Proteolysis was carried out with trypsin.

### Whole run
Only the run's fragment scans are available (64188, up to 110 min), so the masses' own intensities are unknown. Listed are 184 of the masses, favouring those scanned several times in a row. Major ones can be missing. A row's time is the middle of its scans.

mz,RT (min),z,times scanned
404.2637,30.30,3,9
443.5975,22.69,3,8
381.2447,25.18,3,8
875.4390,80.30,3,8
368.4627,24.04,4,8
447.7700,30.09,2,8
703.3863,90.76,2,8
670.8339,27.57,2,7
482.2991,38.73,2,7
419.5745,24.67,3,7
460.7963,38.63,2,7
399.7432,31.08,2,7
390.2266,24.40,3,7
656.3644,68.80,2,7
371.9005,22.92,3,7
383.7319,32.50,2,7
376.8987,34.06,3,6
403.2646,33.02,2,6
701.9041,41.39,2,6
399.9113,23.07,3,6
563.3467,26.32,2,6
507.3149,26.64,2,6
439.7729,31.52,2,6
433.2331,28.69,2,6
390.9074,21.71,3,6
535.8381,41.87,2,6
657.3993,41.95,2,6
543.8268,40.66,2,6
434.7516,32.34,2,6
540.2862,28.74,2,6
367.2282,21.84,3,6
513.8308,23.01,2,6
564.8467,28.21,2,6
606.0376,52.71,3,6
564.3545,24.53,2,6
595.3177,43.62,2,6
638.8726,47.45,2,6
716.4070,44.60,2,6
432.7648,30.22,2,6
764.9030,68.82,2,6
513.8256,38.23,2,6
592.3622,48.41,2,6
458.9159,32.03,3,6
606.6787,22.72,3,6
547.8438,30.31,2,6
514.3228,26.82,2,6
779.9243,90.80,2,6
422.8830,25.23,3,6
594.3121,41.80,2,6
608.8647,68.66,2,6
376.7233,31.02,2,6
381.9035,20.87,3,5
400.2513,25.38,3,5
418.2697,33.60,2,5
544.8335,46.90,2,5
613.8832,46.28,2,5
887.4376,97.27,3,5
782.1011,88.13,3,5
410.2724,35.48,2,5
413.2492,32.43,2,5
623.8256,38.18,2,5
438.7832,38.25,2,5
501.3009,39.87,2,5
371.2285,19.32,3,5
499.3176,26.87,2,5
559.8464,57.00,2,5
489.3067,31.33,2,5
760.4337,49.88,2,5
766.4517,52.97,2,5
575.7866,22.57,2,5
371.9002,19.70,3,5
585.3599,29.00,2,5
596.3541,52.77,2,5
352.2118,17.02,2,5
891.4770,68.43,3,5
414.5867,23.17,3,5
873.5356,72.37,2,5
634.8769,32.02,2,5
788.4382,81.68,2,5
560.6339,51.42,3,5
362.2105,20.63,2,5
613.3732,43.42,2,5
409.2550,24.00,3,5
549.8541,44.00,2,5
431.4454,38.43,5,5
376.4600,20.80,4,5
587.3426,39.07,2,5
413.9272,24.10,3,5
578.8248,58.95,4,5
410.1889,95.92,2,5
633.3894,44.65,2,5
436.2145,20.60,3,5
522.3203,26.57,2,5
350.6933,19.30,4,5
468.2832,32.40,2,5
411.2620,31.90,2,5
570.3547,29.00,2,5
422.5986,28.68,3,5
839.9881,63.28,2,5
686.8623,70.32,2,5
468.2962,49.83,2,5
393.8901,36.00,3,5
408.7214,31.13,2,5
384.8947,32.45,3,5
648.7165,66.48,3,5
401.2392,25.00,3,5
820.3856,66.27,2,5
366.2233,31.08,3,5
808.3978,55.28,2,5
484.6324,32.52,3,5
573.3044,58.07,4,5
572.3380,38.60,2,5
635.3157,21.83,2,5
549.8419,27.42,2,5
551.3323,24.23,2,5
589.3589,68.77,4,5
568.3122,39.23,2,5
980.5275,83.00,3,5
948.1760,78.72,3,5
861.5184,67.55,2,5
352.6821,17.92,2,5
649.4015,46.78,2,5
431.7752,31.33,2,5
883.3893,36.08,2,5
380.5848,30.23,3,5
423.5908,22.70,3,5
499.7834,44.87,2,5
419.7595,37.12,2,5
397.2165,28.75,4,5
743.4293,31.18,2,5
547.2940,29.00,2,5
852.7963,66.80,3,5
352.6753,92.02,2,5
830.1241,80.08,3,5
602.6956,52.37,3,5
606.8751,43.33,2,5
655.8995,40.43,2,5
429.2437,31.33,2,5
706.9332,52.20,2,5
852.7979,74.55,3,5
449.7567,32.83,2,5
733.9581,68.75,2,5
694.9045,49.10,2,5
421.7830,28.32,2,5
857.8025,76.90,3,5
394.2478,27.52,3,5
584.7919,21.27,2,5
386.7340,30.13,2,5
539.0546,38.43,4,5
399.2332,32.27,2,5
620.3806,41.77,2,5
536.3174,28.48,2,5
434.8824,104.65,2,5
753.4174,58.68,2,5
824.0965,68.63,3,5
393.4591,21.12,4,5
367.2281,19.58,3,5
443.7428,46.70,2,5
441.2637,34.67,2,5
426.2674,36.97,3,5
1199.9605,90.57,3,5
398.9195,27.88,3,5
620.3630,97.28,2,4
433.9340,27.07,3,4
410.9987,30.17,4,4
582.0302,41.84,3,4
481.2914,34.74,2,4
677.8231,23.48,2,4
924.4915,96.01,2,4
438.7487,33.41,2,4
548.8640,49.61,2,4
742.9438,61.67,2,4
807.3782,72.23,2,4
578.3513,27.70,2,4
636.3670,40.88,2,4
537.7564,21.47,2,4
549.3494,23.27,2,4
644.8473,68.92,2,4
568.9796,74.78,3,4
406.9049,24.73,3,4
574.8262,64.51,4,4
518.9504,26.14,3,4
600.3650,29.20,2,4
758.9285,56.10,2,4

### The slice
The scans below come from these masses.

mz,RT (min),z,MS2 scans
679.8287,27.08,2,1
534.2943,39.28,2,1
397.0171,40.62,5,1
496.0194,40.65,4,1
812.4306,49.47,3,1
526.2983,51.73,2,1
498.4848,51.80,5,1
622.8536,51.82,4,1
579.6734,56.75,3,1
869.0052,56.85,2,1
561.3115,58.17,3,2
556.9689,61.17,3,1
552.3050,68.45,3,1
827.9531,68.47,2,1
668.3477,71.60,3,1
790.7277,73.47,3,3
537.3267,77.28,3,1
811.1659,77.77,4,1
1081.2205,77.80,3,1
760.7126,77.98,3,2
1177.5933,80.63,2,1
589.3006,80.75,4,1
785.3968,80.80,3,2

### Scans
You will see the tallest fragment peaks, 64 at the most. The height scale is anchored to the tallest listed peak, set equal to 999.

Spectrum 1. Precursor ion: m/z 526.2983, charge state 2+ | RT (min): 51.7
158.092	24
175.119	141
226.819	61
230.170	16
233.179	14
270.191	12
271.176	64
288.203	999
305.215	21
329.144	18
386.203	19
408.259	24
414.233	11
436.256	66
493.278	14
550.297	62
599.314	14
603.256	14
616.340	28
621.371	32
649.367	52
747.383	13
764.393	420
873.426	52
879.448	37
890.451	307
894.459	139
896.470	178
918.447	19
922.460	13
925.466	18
Peak identities: 175.119: y1, 288.203: y2, 616.340: y6, 436.256: b1, 493.278: b2, 550.297: b3, 649.367: b4, 764.393: b5, 158.092: y1-NH3, 270.191: y2-H2O, 271.176: y2-NH3, 386.203: y3-NH3, 599.314: y6-NH3, 408.259: a1, 621.371: a4, 329.144: GGVD internal, 305.215: intact tag
Matches:
* [TMTpro]-MGGVDLR | secure

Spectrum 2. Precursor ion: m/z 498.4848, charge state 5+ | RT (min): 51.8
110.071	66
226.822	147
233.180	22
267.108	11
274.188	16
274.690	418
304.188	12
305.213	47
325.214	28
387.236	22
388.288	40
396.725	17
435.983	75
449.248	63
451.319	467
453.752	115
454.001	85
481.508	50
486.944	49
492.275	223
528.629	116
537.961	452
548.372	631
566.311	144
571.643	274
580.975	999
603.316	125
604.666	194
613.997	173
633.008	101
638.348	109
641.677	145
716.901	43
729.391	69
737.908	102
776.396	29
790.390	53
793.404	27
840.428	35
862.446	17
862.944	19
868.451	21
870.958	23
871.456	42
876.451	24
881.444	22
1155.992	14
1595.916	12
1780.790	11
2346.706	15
Peak identities: 451.319: y1, 548.372: y2, 274.690: y2^2, 325.214: y3^2, 603.316: b7^2, 737.908: b9^2, 492.275: b9^3, 537.961: b10^3, 870.958: b11^2, 580.975: b11^3, 613.997: b12^3, 729.391: b9-NH3^2, 862.446: b11-NH3^2, 267.108: HE internal, 110.071: imm(H), 305.213: intact tag, 862.944: b11-NH3^2 iso1, 871.456: b11^2 iso1
Matches:
* [TMTpro]-RMQLNEELRHEVTPK[TMTpro] | secure

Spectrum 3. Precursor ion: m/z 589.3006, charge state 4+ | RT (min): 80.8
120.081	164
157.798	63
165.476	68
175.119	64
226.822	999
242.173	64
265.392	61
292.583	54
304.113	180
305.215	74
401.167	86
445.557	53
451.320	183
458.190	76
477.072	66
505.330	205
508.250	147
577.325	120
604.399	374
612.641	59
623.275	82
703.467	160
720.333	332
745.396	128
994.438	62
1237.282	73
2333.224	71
Peak identities: 175.119: y1, 508.250: y4, 623.275: y5, 720.333: y6, 505.330: b2, 604.399: b3, 703.467: b4, 120.081: imm(F), 305.215: intact tag
Matches:
* [TMTpro]-TVVVAGPENMNAFPDFADR | probable

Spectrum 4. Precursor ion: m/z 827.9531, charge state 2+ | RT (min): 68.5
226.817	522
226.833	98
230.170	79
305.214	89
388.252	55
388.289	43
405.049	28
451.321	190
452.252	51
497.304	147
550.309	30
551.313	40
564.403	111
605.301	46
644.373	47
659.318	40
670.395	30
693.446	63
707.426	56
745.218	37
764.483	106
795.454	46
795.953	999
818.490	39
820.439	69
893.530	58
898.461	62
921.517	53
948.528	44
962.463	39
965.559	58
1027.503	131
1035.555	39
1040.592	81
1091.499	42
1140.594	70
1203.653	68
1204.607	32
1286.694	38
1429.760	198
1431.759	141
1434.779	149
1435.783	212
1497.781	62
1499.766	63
Peak identities: 451.321: y1, 564.403: y2, 693.446: y3, 764.483: y4, 893.530: y5, 1040.592: y6, 1203.653: y7, 452.252: b1, 962.463: b5, 1091.499: b6, 1204.607: b7, 551.313: b2-CH4SO, 898.461: b5-CH4SO, 1027.503: b6-CH4SO, 1140.594: b7-CH4SO, 795.953: parent-CH4SO^2, 305.214: intact tag
Matches:
* [TMTpro]-M[Oxidation]YFEAELK[TMTpro] | secure

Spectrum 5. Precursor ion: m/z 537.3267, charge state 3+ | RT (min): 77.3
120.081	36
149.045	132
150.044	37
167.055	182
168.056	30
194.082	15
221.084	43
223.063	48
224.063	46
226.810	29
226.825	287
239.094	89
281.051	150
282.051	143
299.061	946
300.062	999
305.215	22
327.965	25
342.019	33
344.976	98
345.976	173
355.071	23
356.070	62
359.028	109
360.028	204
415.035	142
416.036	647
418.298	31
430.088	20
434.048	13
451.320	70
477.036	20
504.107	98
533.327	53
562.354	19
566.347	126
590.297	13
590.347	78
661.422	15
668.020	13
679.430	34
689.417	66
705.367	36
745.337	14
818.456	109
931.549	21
Peak identities: 451.320: y1, 566.347: y2, 679.430: y3, 418.298: b1, 533.327: b2, 590.347: b3, 689.417: b4, 818.456: b5, 931.549: b6, 661.422: y3-H2O, 562.354: a3, 305.215: intact tag
Matches:
* [TMTpro]-LN[Deamidated]GVELLDK[TMTpro] | probable

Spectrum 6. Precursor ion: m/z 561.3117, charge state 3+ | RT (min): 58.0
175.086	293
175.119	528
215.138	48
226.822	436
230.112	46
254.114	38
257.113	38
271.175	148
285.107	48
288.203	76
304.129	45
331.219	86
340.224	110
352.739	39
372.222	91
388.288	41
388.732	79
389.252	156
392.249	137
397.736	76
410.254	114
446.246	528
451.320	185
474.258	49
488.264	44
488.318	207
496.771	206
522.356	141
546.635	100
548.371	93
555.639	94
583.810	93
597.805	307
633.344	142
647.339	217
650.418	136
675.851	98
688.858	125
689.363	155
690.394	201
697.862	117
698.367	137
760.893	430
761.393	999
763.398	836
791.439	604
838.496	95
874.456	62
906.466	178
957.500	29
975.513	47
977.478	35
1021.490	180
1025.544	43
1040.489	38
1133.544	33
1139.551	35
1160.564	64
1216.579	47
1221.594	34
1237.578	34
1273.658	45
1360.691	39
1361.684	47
Peak identities: none
Matches: no peptide assigned

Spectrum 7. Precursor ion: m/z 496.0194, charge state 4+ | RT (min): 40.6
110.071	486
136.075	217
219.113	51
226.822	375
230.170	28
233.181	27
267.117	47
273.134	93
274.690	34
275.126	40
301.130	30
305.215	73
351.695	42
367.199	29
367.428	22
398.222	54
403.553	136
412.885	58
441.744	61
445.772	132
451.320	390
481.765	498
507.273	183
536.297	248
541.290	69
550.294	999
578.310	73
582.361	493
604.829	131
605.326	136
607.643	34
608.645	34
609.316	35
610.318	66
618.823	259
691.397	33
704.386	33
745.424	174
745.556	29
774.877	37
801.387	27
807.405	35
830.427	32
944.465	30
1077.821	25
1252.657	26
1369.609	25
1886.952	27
Peak identities: 451.320: y1, 582.361: y2, 745.424: y3, 441.744: y4^2, 351.695: y8^4, 507.273: b2, 578.310: b3, 691.397: b4, 481.765: b6^2, 550.294: b7^2, 367.199: b7^3, 618.823: b8^2, 412.885: b8^3, 541.290: b7-H2O^2, 273.134: HY-CO internal, 275.126: HH internal, 301.130: HY internal, 110.071: imm(H), 136.075: imm(Y), 305.215: intact tag
Matches:
* [TMTpro]-SDALRDHHYMK[TMTpro] | secure

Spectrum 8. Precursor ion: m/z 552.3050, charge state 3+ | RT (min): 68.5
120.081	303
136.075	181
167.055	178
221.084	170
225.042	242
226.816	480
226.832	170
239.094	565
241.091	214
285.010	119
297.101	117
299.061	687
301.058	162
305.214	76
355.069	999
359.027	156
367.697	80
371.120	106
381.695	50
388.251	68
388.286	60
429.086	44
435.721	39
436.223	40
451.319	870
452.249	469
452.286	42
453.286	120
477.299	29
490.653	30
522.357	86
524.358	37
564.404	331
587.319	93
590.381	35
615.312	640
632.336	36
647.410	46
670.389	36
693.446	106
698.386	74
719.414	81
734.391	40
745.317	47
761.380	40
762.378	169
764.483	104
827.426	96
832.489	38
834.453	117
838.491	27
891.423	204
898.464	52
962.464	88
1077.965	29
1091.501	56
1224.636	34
The same neutral mass as scan 4, in a different charge state and at about the same time. Shared peaks include scan 4's b1, b5, b6, y1, y2, y3 and y4.
Peak identities: 451.319: y1, 564.404: y2, 693.446: y3, 764.483: y4, 452.249: b1, 615.312: b2, 762.378: b3, 891.423: b4, 962.464: b5, 1091.501: b6, 698.386: b3-CH4SO, 827.426: b4-CH4SO, 898.464: b5-CH4SO, 587.319: a2, 734.391: a3, 120.081: imm(F), 136.075: imm(Y), 305.214: intact tag
Matches:
* [TMTpro]-M[Oxidation]YFEAELK[TMTpro] | secure

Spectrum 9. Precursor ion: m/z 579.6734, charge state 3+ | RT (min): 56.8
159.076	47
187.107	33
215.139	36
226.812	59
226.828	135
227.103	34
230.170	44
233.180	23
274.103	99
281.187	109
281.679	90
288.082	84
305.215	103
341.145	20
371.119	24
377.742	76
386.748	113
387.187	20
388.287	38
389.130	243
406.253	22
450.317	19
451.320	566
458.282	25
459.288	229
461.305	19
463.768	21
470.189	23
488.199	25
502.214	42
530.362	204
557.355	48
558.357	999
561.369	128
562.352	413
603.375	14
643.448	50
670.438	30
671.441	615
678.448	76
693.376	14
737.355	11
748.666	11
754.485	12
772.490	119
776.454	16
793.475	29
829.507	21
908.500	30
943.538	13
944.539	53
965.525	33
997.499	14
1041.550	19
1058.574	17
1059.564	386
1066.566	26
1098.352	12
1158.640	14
Peak identities: 451.320: y1, 678.448: y3, 793.475: y4, 908.500: y5, 965.525: y6, 1066.566: y7, 459.288: b2, 558.357: b3, 671.441: b4, 772.490: b5, 829.507: b6, 944.539: b7, 1059.564: b8, 1158.640: b9, 561.369: y2-H2O, 562.352: y2-NH3, 281.679: y2-NH3^2, 776.454: y4-NH3, 754.485: b5-H2O, 1041.550: b8-H2O, 530.362: a3, 643.448: a4, 159.076: TG internal, 215.139: IT internal, 274.103: TGD internal, 288.082: GDD internal, 387.187: ITGD internal, 389.130: TGDD internal, 305.215: intact tag
Matches:
* [TMTpro]-PGVITGDDVQK[TMTpro] | secure

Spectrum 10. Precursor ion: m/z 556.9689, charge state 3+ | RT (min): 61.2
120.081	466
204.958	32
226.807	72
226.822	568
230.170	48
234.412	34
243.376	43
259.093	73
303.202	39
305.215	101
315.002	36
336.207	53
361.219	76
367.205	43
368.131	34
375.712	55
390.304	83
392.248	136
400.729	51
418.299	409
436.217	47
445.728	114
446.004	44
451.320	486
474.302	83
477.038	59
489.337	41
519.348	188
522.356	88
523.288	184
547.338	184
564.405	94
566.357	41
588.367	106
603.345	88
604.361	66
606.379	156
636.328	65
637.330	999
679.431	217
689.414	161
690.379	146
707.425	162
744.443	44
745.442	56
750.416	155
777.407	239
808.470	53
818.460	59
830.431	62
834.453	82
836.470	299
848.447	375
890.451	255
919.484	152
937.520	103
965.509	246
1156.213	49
Peak identities: 361.219: y3, 474.302: y4, 603.345: y5, 690.379: y6, 777.407: y7, 848.447: y8, 919.484: y9, 392.248: b1, 523.288: b2, 637.330: b3, 750.416: b4, 830.431: y8-H2O, 305.215: intact tag
Matches:
* [TMTpro]-SMNIAASSELVSR | secure

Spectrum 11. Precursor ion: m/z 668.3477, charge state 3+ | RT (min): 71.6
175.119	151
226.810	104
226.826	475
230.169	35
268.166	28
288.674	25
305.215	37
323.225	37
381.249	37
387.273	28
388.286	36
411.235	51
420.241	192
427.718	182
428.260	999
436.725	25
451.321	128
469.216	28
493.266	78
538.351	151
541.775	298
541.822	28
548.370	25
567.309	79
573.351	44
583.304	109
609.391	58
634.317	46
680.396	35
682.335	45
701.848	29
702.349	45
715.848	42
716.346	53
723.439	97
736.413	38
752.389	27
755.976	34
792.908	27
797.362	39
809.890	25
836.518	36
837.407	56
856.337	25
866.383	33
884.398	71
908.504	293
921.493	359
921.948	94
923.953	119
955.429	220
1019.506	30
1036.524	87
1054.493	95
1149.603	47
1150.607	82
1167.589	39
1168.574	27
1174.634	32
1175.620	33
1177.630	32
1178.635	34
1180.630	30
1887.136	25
Peak identities: 175.119: y1, 387.273: y3, 573.351: y4, 736.413: y5, 921.493: y7, 1036.524: y8, 1149.603: y9, 420.241: b1, 288.674: b2^2, 427.718: b4^2, 541.775: b6^2, 634.317: b8^2, 715.848: b9^2, 837.407: b4-NH3, 305.215: intact tag, 716.346: b9^2 iso1
Matches:
* [TMTpro]-DRYDLN[Deamidated]GQYWLVR | secure

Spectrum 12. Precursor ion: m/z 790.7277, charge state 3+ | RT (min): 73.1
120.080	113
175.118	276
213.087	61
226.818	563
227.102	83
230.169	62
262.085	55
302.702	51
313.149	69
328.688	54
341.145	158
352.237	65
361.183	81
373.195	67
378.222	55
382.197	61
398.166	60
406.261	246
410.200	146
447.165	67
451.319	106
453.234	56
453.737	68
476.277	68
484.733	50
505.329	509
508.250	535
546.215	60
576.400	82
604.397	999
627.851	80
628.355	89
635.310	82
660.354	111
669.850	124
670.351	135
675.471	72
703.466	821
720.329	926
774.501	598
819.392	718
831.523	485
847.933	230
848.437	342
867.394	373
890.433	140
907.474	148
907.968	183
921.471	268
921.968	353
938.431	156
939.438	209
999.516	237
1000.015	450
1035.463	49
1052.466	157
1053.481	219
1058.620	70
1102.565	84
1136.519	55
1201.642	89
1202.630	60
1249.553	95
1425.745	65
Compared with scan 3, this peptide measures about 15.99 Da heavier. Recurring here: scan 3's b2, b3, b4, y1, y4 and y6.
Peak identities: 175.118: y1, 361.183: y3, 508.250: y4, 720.329: y6, 867.394: y7, 938.431: y8, 406.261: b1, 505.329: b2, 604.397: b3, 703.466: b4, 774.501: b5, 831.523: b6, 1249.553: y11-CH4SO, 576.400: a3, 675.471: a4, 213.087: PD internal, 227.102: PE internal, 262.085: NM[Oxidation] internal, 341.145: PEN internal, 398.166: GPEN internal, 447.165: NM[Oxidation]NA internal, 546.215: PDFAD internal, 120.080: imm(F)
Matches:
* [TMTpro]-TVVVAGPENM[Oxidation]NAFPDFADR | secure
Apparently also in the isolation window: [TMTpro]-GNPTVEAEVHLEGGFVGMAAAPSGASTGSR, charge 4, m/z 790.89; its peaks: 476.277: b2, 635.310: y7, 819.392: y9, 890.433: y10, 1102.565: b8, 1201.642: b9

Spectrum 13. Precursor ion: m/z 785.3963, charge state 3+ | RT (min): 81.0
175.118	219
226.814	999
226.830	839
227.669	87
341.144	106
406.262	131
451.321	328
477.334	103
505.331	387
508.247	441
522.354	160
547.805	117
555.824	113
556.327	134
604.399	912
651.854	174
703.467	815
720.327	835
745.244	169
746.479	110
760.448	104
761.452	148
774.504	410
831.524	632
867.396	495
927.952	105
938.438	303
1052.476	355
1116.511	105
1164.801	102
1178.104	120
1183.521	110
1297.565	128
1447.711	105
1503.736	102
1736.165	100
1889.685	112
The same neutral mass as scan 3, at another charge and at about the same time. Recurring here: that scan's b2, b3, b4, y1, y4 and y6.
Peak identities: 175.118: y1, 508.247: y4, 720.327: y6, 867.396: y7, 938.438: y8, 1052.476: y9, 1183.521: y10, 1297.565: y11, 406.262: b1, 505.331: b2, 604.399: b3, 703.467: b4, 774.504: b5, 831.524: b6, 477.334: a2, 341.144: PEN internal
Matches:
* [TMTpro]-TVVVAGPENMNAFPDFADR | secure

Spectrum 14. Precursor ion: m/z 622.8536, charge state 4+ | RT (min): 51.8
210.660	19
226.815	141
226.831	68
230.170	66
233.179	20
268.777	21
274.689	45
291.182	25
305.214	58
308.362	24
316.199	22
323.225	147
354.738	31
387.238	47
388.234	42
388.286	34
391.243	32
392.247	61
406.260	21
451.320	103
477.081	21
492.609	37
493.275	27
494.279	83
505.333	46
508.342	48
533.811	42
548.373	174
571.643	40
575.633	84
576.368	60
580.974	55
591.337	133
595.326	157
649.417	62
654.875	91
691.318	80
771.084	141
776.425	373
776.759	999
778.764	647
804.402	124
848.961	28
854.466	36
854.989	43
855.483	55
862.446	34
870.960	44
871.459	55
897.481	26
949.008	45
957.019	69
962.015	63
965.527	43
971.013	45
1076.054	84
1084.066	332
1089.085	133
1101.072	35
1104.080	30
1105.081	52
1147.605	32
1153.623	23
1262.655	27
The same neutral mass as scan 2, at another charge and at about the same time. The peaks in common include that scan's b11^2, b11^3, y1, y2 and y2^2.
Peak identities: 451.320: y1, 548.373: y2, 274.689: y2^2, 649.417: y3, 870.960: b11^2, 580.974: b11^3, 971.013: b13^2, 862.446: b11-NH3^2, 962.015: b13-H2O^2, 305.214: intact tag, 871.459: b11^2 iso1
Matches:
* [TMTpro]-RMQLNEELRHEVTPK[TMTpro] | probable

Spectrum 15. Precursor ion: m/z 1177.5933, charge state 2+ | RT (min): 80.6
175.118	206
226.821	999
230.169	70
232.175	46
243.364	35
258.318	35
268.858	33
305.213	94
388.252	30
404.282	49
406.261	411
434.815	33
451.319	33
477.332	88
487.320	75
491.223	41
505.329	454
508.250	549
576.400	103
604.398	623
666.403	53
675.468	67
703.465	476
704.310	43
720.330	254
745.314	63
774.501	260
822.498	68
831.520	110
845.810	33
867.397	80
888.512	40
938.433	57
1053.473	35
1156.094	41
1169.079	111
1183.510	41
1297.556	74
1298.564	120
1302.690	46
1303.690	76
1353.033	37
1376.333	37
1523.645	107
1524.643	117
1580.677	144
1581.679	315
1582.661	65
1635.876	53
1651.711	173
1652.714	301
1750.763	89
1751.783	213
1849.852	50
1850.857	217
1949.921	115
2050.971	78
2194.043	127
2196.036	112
The same neutral mass as scan 3, at another charge and at about the same time. The peaks in common include that scan's b2, b3, b4, y1, y4 and y6.
Peak identities: 175.118: y1, 508.250: y4, 720.330: y6, 867.397: y7, 938.433: y8, 1183.510: y10, 1297.556: y11, 1523.645: y13, 1580.677: y14, 1651.711: y15, 1750.763: y16, 1849.852: y17, 406.261: b1, 505.329: b2, 604.398: b3, 703.465: b4, 774.501: b5, 831.520: b6, 1302.690: b10, 491.223: y4-NH3, 487.320: b2-H2O, 477.332: a2, 576.400: a3, 675.468: a4, 1169.079: parent-NH3^2, 305.213: intact tag, 1524.643: y13 iso1, 1652.714: y15 iso1
Matches:
* [TMTpro]-TVVVAGPENMNAFPDFADR | secure

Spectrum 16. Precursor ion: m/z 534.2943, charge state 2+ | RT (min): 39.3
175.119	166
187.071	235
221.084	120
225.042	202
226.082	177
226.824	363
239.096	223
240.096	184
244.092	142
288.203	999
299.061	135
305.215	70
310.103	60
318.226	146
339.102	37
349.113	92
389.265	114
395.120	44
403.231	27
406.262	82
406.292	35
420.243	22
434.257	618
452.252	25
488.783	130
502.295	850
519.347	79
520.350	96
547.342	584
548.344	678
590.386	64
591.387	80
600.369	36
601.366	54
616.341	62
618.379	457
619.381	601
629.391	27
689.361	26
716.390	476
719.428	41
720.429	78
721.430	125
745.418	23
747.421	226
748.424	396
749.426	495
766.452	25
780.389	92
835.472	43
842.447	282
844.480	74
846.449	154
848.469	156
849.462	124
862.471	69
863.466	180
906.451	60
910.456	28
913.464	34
Compared with scan 1, the neutral mass is about 15.99 Da heavier. Recurring here: scan 1's y1, y2 and y6. Shifted by that mass: scan 1's b1 to 452.252, b5 to 780.389.
Peak identities: 175.119: y1, 288.203: y2, 403.231: y3, 502.295: y4, 616.341: y6, 452.252: b1, 780.389: b5, 601.366: b4-CH4SO, 716.390: b5-CH4SO, 305.215: intact tag
Matches:
* [TMTpro]-M[Oxidation]GGVDLR | probable

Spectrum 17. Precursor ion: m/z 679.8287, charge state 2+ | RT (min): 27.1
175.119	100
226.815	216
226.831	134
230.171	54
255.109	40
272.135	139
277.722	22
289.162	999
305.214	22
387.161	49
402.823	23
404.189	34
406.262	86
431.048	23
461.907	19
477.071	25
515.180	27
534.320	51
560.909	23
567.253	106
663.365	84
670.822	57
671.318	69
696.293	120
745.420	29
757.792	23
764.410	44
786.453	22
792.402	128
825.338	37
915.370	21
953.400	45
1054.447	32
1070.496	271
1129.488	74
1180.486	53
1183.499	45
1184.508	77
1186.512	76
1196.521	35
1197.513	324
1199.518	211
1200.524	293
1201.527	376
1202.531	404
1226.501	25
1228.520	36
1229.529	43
Peak identities: 175.119: y1, 289.162: y2, 404.189: y3, 567.253: y4, 696.293: y5, 825.338: y6, 953.400: y7, 406.262: b1, 534.320: b2, 663.365: b3, 792.402: b4, 1070.496: b6, 272.135: y2-NH3, 387.161: y3-NH3, 764.410: a4, 670.822: parent-H2O^2, 671.318: parent-NH3^2, 305.214: intact tag
Matches:
* [TMTpro]-TQEEYDNR | secure

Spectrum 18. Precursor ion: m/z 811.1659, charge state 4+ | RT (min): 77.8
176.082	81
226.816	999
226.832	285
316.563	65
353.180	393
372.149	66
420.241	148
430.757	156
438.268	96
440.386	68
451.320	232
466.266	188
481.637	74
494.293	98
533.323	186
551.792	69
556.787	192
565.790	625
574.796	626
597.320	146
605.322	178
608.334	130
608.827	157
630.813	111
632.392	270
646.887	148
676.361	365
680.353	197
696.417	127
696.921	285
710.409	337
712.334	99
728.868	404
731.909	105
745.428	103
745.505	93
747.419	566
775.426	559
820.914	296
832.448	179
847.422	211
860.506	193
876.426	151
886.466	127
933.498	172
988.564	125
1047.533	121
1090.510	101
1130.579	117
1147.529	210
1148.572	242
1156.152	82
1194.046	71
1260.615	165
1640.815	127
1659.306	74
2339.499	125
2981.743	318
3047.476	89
Peak identities: 847.422: y7, 1090.510: y9, 1147.529: y10, 1260.615: y11, 630.813: y11^2, 680.353: y12^2, 728.868: y13^2, 1640.815: y15, 820.914: y15^2, 533.323: b2, 632.392: b3, 747.419: b4, 860.506: b5, 988.564: b6, 876.426: y16-H2O^2, 372.149: QEN internal
Matches:
* [TMTpro]-EVVDLQENQIEPSPVLGNEHAMSFVR | probable

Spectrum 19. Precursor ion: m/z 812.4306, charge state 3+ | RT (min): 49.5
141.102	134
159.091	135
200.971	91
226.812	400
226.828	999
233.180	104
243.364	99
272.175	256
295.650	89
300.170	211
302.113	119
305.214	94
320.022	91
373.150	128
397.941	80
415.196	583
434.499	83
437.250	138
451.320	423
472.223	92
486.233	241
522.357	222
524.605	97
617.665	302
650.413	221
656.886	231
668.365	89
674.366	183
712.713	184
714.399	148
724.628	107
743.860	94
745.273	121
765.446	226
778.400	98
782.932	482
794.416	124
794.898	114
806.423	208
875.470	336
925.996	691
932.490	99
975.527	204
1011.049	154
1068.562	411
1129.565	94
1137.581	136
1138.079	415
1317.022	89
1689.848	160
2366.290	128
Peak identities: 451.320: y1, 522.357: y2, 650.413: y3, 765.446: y4, 656.886: y6^2, 714.399: y7^2, 782.932: y8^2, 875.470: y10^2, 925.996: y11^2, 975.527: y12^2, 1011.049: y13^2, 674.366: y13^3, 1068.562: y14^2, 712.713: y14^3, 300.170: b2, 415.196: b3, 486.233: b4, 272.175: a2, 806.423: parent-H2O^3, 302.113: WD internal, 373.150: WDA internal, 159.091: imm(W), 305.214: intact tag
Matches:
* LWDAVTGQHDK[TMTpro]DDQAK[TMTpro] | secure

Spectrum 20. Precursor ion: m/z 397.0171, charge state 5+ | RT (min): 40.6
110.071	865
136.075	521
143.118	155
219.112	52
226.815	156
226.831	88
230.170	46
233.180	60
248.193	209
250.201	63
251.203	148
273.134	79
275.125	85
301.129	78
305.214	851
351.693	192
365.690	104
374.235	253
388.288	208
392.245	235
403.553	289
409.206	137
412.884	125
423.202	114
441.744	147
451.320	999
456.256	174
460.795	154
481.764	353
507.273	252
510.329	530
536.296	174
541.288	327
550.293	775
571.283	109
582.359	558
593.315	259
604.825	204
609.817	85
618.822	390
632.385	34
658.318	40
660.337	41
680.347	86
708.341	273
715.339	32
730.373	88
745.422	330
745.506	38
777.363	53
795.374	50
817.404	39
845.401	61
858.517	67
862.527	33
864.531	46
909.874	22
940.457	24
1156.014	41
Same neutral mass as scan 7, in a different charge state and at about the same time. The peaks in common include that scan's b6^2, b7^2, b8^2, b8^3, y1, y2, y3 and y4^2.
Peak identities: 451.320: y1, 582.359: y2, 745.422: y3, 441.744: y4^2, 392.245: b1, 507.273: b2, 481.764: b6^2, 550.293: b7^2, 618.822: b8^2, 412.884: b8^3, 541.288: b7-H2O^2, 609.817: b8-H2O^2, 273.134: HY-CO internal, 275.125: HH internal, 301.129: HY internal, 456.256: DALR internal, 110.071: imm(H), 136.075: imm(Y), 305.214: intact tag
Matches:
* [TMTpro]-SDALRDHHYMK[TMTpro] | secure

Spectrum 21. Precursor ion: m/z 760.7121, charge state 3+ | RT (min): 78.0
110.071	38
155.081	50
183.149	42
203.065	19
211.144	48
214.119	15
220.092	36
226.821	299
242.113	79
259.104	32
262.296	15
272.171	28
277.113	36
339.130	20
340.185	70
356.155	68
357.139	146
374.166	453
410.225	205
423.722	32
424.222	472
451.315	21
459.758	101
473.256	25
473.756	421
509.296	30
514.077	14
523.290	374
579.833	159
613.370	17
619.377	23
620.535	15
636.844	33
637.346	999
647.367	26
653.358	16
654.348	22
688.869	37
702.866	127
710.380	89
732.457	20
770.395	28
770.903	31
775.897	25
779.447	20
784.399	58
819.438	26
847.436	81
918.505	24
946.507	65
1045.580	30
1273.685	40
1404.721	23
Peak identities: 220.092: y2, 277.113: y3, 374.166: y4, 653.358: b3, 710.380: b4, 847.436: b5, 424.222: b5^2, 946.507: b6, 473.756: b6^2, 1045.580: b7, 523.290: b7^2, 579.833: b8^2, 1273.685: b9, 637.346: b9^2, 1404.721: b10, 702.866: b10^2, 784.399: b11^2, 203.065: y2-NH3, 259.104: y3-H2O, 356.155: y4-H2O, 357.139: y4-NH3, 819.438: a5, 918.505: a6, 155.081: PG internal, 183.149: PL-CO internal, 211.144: PL internal, 242.113: PGS internal, 340.185: PLE internal, 110.071: imm(H)
Matches:
* [TMTpro]-GQYGHVVIDMYPLEPGSN | secure

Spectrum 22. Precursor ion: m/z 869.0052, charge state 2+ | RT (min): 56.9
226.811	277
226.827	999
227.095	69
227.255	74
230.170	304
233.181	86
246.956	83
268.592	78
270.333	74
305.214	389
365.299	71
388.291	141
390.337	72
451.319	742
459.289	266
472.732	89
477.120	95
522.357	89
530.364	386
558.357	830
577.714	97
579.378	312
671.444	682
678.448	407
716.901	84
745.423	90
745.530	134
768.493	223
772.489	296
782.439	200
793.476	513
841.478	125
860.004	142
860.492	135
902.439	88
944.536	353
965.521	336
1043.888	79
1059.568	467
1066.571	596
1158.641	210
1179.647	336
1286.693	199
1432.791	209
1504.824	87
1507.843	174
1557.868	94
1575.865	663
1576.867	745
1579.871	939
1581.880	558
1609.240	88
Same neutral mass as scan 9, at another charge and at about the same time. Recurring here: scan 9's b7, b8, b9, y1, y3, y4, y6 and y7.
Peak identities: 451.319: y1, 579.378: y2, 678.448: y3, 793.476: y4, 965.521: y6, 1066.571: y7, 1179.647: y8, 459.289: b2, 558.357: b3, 671.444: b4, 772.489: b5, 944.536: b7, 1059.568: b8, 1158.641: b9, 1286.693: b10, 530.364: a3, 860.004: parent-H2O^2, 860.492: parent-NH3^2, 305.214: intact tag
Matches:
* [TMTpro]-PGVITGDDVQK[TMTpro] | secure

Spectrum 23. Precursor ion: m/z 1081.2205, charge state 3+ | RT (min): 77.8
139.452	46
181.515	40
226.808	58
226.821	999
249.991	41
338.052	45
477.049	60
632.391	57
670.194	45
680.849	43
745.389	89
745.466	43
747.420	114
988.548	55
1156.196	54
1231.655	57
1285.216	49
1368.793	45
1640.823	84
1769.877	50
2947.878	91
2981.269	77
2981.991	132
The same neutral mass as scan 18, in a different charge state and at about the same time. The peaks in common include that scan's b3, b4, b6 and y15.
Peak identities: 1640.823: y15, 1769.877: y16, 632.391: b3, 747.420: b4, 988.548: b6, 1231.655: b8
Matches:
* [TMTpro]-EVVDLQENQIEPSPVLGNEHAMSFVR | uncertain

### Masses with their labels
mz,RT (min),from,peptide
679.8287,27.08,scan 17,[TMTpro]-TQEEYDNR
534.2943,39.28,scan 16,[TMTpro]-M[Oxidation]GGVDLR
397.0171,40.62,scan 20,[TMTpro]-SDALRDHHYMK[TMTpro]
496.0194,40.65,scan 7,[TMTpro]-SDALRDHHYMK[TMTpro]
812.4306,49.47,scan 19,LWDAVTGQHDK[TMTpro]DDQAK[TMTpro]
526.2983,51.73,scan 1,[TMTpro]-MGGVDLR
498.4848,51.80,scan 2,[TMTpro]-RMQLNEELRHEVTPK[TMTpro]
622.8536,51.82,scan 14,[TMTpro]-RMQLNEELRHEVTPK[TMTpro]
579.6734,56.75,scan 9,[TMTpro]-PGVITGDDVQK[TMTpro]
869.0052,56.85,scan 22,[TMTpro]-PGVITGDDVQK[TMTpro]
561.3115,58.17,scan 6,unlabelled
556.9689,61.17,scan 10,[TMTpro]-SMNIAASSELVSR
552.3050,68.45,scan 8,[TMTpro]-M[Oxidation]YFEAELK[TMTpro]
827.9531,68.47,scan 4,[TMTpro]-M[Oxidation]YFEAELK[TMTpro]
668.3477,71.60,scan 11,[TMTpro]-DRYDLN[Deamidated]GQYWLVR
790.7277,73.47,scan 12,[TMTpro]-TVVVAGPENM[Oxidation]NAFPDFADR
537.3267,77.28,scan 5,[TMTpro]-LN[Deamidated]GVELLDK[TMTpro]
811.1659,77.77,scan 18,[TMTpro]-EVVDLQENQIEPSPVLGNEHAMSFVR
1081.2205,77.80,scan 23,[TMTpro]-EVVDLQENQIEPSPVLGNEHAMSFVR (uncertain)
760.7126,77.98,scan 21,[TMTpro]-GQYGHVVIDMYPLEPGSN
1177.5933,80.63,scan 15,[TMTpro]-TVVVAGPENMNAFPDFADR
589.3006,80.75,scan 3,[TMTpro]-TVVVAGPENMNAFPDFADR
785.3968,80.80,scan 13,[TMTpro]-TVVVAGPENMNAFPDFADR